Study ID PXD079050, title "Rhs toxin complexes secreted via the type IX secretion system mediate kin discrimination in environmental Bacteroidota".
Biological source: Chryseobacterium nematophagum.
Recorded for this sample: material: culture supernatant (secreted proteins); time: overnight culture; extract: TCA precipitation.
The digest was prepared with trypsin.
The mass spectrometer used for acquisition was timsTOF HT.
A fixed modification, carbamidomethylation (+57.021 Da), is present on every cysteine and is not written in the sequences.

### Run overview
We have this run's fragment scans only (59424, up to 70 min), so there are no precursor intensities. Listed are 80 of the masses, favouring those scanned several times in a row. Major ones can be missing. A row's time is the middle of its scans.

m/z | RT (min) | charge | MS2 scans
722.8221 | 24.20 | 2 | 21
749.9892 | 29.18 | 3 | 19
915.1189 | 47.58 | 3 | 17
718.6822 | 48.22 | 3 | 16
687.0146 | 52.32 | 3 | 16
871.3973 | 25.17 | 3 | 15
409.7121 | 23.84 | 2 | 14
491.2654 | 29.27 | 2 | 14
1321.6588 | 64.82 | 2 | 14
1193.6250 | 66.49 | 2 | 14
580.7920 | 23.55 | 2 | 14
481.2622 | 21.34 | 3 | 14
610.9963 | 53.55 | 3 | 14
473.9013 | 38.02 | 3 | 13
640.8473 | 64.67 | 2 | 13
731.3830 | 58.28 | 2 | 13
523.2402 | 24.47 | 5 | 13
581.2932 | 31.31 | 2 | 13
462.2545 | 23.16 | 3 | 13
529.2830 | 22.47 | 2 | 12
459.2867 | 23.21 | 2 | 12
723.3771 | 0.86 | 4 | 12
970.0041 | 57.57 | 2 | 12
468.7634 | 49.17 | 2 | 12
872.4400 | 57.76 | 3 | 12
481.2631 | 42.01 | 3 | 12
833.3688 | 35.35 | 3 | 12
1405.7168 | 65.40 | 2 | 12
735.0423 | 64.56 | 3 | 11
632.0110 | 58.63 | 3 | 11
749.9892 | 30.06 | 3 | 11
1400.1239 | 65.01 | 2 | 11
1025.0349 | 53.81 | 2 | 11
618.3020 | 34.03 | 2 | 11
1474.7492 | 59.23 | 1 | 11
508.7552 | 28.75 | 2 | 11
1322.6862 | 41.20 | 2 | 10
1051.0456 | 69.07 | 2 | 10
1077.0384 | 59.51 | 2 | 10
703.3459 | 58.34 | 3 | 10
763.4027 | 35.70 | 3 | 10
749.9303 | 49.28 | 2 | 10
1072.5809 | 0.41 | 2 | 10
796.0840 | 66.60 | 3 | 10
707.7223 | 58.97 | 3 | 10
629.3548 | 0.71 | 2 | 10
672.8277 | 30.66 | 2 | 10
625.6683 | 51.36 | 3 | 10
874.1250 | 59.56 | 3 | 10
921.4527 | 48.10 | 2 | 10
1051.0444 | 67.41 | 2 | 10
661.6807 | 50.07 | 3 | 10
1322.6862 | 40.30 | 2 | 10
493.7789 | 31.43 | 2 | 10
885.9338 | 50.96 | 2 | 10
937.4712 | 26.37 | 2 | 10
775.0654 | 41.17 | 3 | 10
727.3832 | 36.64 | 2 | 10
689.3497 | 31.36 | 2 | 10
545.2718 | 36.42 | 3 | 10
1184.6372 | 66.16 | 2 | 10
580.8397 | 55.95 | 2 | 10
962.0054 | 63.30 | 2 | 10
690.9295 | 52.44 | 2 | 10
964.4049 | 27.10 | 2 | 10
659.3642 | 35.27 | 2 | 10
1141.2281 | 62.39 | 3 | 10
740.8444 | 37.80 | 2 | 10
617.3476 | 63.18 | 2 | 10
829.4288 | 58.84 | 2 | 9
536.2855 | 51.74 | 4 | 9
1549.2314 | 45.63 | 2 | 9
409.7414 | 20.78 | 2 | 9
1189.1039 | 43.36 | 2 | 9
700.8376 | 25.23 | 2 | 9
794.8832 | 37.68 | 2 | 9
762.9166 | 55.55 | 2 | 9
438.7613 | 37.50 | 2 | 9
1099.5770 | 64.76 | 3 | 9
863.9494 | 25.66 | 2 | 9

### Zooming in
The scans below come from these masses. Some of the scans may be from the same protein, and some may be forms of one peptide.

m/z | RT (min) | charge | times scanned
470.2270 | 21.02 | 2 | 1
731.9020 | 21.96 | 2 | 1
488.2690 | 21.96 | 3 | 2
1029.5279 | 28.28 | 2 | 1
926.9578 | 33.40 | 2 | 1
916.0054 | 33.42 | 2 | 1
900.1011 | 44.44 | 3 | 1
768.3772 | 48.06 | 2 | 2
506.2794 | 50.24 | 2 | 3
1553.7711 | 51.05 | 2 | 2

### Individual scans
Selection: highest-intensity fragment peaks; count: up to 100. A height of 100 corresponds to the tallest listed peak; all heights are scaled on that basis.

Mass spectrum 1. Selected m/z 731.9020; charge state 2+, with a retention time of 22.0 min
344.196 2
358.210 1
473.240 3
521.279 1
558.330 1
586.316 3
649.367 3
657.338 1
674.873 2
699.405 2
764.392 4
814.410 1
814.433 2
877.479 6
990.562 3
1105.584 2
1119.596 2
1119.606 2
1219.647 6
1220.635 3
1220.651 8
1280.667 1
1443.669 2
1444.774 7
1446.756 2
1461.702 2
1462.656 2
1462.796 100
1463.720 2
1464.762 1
Best match: GGKTEIIDKYNPK [99%]
Protein: RHS repeat-associated core domain-containing protein (D1632_15395, A0A3M7L9P9)
Peak assignments: 358.210 = y3; 521.279 = y4; 649.367 = y5; 764.392 = y6; 877.479 = y7; 990.562 = y8; 1119.606 = y9; 1220.651 = y10; 674.873 = y11 2+; 344.196 = b4; 473.240 = b5; 586.316 = b6; 699.405 = b7; 814.433 = b8; 1105.584 = b10; 1219.647 = b11; 558.330 = a6; 1462.796 = p

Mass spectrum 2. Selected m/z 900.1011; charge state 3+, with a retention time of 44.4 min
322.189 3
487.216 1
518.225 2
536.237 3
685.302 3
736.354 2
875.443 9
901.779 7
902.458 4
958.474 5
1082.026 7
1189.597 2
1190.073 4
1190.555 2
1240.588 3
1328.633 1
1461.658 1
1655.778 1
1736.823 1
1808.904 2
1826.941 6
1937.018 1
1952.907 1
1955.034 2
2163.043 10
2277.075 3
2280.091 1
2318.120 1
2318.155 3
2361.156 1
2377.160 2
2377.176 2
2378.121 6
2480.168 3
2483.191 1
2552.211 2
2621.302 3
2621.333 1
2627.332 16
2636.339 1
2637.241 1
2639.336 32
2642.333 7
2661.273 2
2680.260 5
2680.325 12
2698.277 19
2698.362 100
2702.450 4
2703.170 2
Best match: FATTDPLSEKFPYNSTYAFQENK [90%]
Protein: RHS repeat-associated core domain-containing protein (D1632_15395, A0A3M7L9P9)
Peak assignments: 1461.658 = y12; 1736.823 = y14; 1952.907 = y16; 2163.043 = y18; 1082.026 = y18 2+; 1190.073 = y20 2+; 2480.168 = y21; 1240.588 = y21 2+; 536.237 = b5; 518.225 = b5-H2O; 2698.277 = p

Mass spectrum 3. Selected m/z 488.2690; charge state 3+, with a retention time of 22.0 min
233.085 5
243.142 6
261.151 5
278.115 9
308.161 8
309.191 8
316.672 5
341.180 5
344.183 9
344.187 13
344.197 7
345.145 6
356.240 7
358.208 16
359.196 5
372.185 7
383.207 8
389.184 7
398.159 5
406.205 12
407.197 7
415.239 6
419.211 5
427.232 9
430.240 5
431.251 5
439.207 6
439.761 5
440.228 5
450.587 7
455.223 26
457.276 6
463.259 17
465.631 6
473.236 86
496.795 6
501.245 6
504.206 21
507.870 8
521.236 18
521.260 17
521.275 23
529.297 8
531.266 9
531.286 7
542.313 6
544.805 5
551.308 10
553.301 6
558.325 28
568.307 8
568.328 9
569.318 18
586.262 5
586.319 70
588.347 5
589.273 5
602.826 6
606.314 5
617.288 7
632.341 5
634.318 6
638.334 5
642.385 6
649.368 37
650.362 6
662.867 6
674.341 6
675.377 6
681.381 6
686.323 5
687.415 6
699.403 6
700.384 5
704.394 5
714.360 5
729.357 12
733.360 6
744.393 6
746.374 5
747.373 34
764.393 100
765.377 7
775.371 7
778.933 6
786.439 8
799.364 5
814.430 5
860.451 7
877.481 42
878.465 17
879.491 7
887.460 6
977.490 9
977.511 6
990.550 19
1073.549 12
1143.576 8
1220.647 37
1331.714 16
The same neutral mass as scan 1, in a different charge state and at about the same time. Recurring here: that scan's b8, y3, y4, y5, y6, y7, y8 and y10.
Best match: GGKTEIIDKYNPK [99%]
Protein: RHS repeat-associated core domain-containing protein (D1632_15395, A0A3M7L9P9)
Peak assignments: 358.208 = y3; 521.275 = y4; 649.368 = y5; 764.393 = y6; 877.481 = y7; 990.550 = y8; 1220.647 = y10; 243.142 = b3; 344.197 = b4; 473.236 = b5; 586.319 = b6; 699.403 = b7; 814.430 = b8; 553.301 = b10 2+; 341.180 = y3-NH3; 632.341 = y5-NH3; 316.672 = y5-NH3 2+; 746.374 = y6-H2O; 747.373 = y6-NH3; 860.451 = y7-NH3; 430.240 = y7-H2O 2+; 551.308 = y9-H2O 2+; 1331.714 = y11-NH3; 455.223 = b5-H2O; 568.307 = b6-H2O; 681.381 = b7-H2O; 463.259 = b9-NH3 2+; 558.325 = a6; 786.439 = a8; 278.115 = int. YN; 344.183 = int. TEI; 406.205 = int. KYN; 521.236 = int. DKYN

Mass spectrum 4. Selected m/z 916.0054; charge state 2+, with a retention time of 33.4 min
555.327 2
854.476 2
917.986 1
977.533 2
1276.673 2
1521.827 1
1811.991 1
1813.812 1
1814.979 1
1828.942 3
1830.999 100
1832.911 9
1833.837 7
Best match: KVGGVNPTTPIQTIDYK [60%] / something unlisted [40%]
Protein: RHS repeat-associated core domain-containing protein (D1632_15395, A0A3M7L9P9), if the peptide is right
Peak assignments: 977.533 = y8; 1276.673 = y11; 555.327 = b6; 854.476 = b9; 1521.827 = b15; 1830.999 = p

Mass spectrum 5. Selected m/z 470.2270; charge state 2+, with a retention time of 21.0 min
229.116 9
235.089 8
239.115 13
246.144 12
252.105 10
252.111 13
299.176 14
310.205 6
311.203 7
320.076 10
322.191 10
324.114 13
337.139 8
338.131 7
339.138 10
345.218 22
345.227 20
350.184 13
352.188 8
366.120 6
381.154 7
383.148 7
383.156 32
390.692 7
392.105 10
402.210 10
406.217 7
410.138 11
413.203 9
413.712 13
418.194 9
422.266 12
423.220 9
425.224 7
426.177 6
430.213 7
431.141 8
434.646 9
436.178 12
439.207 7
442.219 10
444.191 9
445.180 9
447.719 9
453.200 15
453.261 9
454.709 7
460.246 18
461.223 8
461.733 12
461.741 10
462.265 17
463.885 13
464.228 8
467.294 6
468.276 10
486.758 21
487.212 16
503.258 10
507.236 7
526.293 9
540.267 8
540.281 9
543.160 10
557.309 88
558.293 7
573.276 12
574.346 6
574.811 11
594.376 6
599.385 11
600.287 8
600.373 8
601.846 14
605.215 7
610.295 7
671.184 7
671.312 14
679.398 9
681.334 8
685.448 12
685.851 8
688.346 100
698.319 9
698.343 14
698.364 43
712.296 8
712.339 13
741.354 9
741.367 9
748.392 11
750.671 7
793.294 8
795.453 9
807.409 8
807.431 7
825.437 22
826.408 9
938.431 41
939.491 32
Best match: NHMPDIGR [98%]
Protein: RHS repeat-associated core domain-containing protein (D1632_15395, A0A3M7L9P9)
Peak assignments: 345.227 = y3; 460.246 = y4; 557.309 = y5; 688.346 = y6; 413.203 = y7 2+; 252.111 = b2; 383.148 = b3; 540.281 = y5-NH3; 671.312 = y6-NH3; 807.409 = y7-H2O; 366.120 = b3-NH3; 461.223 = p-H2O 2+

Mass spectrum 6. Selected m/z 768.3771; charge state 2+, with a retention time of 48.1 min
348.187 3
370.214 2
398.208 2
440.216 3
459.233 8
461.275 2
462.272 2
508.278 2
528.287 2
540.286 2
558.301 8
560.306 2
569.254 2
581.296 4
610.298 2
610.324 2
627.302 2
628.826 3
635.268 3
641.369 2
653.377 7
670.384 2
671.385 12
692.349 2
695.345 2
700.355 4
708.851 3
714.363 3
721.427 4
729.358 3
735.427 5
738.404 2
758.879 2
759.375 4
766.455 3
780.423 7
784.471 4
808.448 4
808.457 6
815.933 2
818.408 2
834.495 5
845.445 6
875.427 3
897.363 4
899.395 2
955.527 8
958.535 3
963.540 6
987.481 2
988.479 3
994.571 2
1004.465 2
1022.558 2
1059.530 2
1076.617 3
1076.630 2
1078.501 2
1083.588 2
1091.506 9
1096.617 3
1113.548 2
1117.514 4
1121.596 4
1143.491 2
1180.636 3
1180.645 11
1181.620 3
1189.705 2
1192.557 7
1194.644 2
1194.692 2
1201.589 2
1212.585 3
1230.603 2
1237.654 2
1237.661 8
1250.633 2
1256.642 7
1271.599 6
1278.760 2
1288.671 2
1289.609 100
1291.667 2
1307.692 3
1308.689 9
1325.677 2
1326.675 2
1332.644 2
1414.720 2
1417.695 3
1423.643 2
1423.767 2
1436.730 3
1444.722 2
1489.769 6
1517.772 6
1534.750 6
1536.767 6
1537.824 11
Best match: FVPTSEGYFDFVK [99%]
Protein: a variant or close relative of RHS repeat-associated core domain-containing protein (D1632_15395, A0A3M7L9P9)
Peak assignments: 508.278 = y4; 818.408 = y6; 875.427 = y7; 1004.465 = y8; 1091.506 = y9; 1192.557 = y10; 1289.609 = y11; 1143.491 = b10; 1271.599 = y11-H2O; 759.375 = p-H2O 2+; 635.268 = int. PTSEGY

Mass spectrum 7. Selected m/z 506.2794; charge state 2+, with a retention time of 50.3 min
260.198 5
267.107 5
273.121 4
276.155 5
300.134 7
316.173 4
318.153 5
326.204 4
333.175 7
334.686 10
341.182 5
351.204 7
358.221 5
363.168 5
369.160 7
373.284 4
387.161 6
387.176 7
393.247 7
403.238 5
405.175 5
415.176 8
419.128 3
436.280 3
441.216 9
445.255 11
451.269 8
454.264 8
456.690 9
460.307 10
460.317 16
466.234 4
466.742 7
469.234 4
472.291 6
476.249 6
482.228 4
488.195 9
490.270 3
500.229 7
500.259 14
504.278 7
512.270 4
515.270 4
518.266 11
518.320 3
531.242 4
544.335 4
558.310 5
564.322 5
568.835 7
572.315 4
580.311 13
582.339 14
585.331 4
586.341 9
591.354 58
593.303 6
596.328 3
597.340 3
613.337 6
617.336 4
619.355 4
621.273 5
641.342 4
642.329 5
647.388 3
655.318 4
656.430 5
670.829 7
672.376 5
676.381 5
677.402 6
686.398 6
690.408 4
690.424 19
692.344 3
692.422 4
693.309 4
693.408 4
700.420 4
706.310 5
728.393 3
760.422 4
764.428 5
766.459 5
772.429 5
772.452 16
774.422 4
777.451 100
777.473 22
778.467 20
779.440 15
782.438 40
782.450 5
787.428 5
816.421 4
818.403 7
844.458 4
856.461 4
Best match: SFSVMSLIK [99%]
Protein: a variant or close relative of RHS repeat-associated core domain-containing protein (D1632_15395, A0A3M7L9P9)
Peak assignments: 260.198 = y2; 373.284 = y3; 460.317 = y4; 591.354 = y5; 690.424 = y6; 777.451 = y7; 760.422 = y7-NH3; 621.273 = b6-H2O

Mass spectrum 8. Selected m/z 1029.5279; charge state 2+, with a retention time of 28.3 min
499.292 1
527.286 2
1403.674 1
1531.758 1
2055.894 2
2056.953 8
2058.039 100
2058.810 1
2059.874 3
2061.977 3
Best match: AVENIKPESVVENTNETGK [60%] / something unlisted [40%]
Protein: RHS repeat-associated core domain-containing protein (D1632_15395, A0A3M7L9P9), if the peptide is right
Peak assignments: 1403.674 = y13; 1531.758 = y14; 527.286 = b5; 2058.039 = p

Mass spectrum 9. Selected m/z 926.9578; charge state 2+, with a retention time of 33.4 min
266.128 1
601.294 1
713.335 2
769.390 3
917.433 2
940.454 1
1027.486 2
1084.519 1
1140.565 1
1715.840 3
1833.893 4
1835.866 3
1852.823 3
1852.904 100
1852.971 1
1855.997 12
Best match: HQGYNILSGNPAYQYK [90%]
Protein: RHS repeat-associated core domain-containing protein (D1632_15395, A0A3M7L9P9)
Peak assignments: 601.294 = y4; 769.390 = y6; 940.454 = y8; 1027.486 = y9; 1140.565 = y10; 1715.840 = y15; 266.128 = b2; 713.335 = b6; 1084.519 = b10; 1852.904 = p

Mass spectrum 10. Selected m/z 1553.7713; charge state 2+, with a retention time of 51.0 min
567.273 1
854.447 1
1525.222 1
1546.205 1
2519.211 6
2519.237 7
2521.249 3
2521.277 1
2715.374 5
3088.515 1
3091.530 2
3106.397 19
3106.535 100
Best match: DYLPVPQSSTGNGAIVSNPLGNASSIYGAEK [60%] / something unlisted [40%]
Protein: RHS repeat-associated core domain-containing protein (D1632_15395, A0A3M7L9P9), if the peptide is right
Peak assignments: 567.273 = y5; 2519.237 = y26; 2715.374 = y28; 3106.535 = p

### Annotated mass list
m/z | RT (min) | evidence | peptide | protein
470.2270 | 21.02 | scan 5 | NHMPDIGR | RHS repeat-associated core domain-containing protein (A0A3M7L9P9)
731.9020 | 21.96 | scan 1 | GGKTEIIDKYNPK | RHS repeat-associated core domain-containing protein (A0A3M7L9P9)
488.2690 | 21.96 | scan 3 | GGKTEIIDKYNPK | RHS repeat-associated core domain-containing protein (A0A3M7L9P9)
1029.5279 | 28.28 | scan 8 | AVENIKPESVVENTNETGK (uncertain) | RHS repeat-associated core domain-containing protein (A0A3M7L9P9), if the peptide is right
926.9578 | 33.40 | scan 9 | HQGYNILSGNPAYQYK | RHS repeat-associated core domain-containing protein (A0A3M7L9P9)
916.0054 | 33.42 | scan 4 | KVGGVNPTTPIQTIDYK (uncertain) | RHS repeat-associated core domain-containing protein (A0A3M7L9P9), if the peptide is right
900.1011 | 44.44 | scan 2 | FATTDPLSEKFPYNSTYAFQENK | RHS repeat-associated core domain-containing protein (A0A3M7L9P9)
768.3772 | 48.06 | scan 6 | FVPTSEGYFDFVK | a variant or close relative of RHS repeat-associated core domain-containing protein (A0A3M7L9P9)
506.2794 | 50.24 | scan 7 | SFSVMSLIK | a variant or close relative of RHS repeat-associated core domain-containing protein (A0A3M7L9P9)
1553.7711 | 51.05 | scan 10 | DYLPVPQSSTGNGAIVSNPLGNASSIYGAEK (uncertain) | RHS repeat-associated core domain-containing protein (A0A3M7L9P9), if the peptide is right

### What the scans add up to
- Scans 1, 2, 3, 5, 6, 7 and 9: 6 peptides of RHS repeat-associated core domain-containing protein (D1632_15395, A0A3M7L9P9) or of its close relatives. Scans 4, 8 and 10 may belong here too.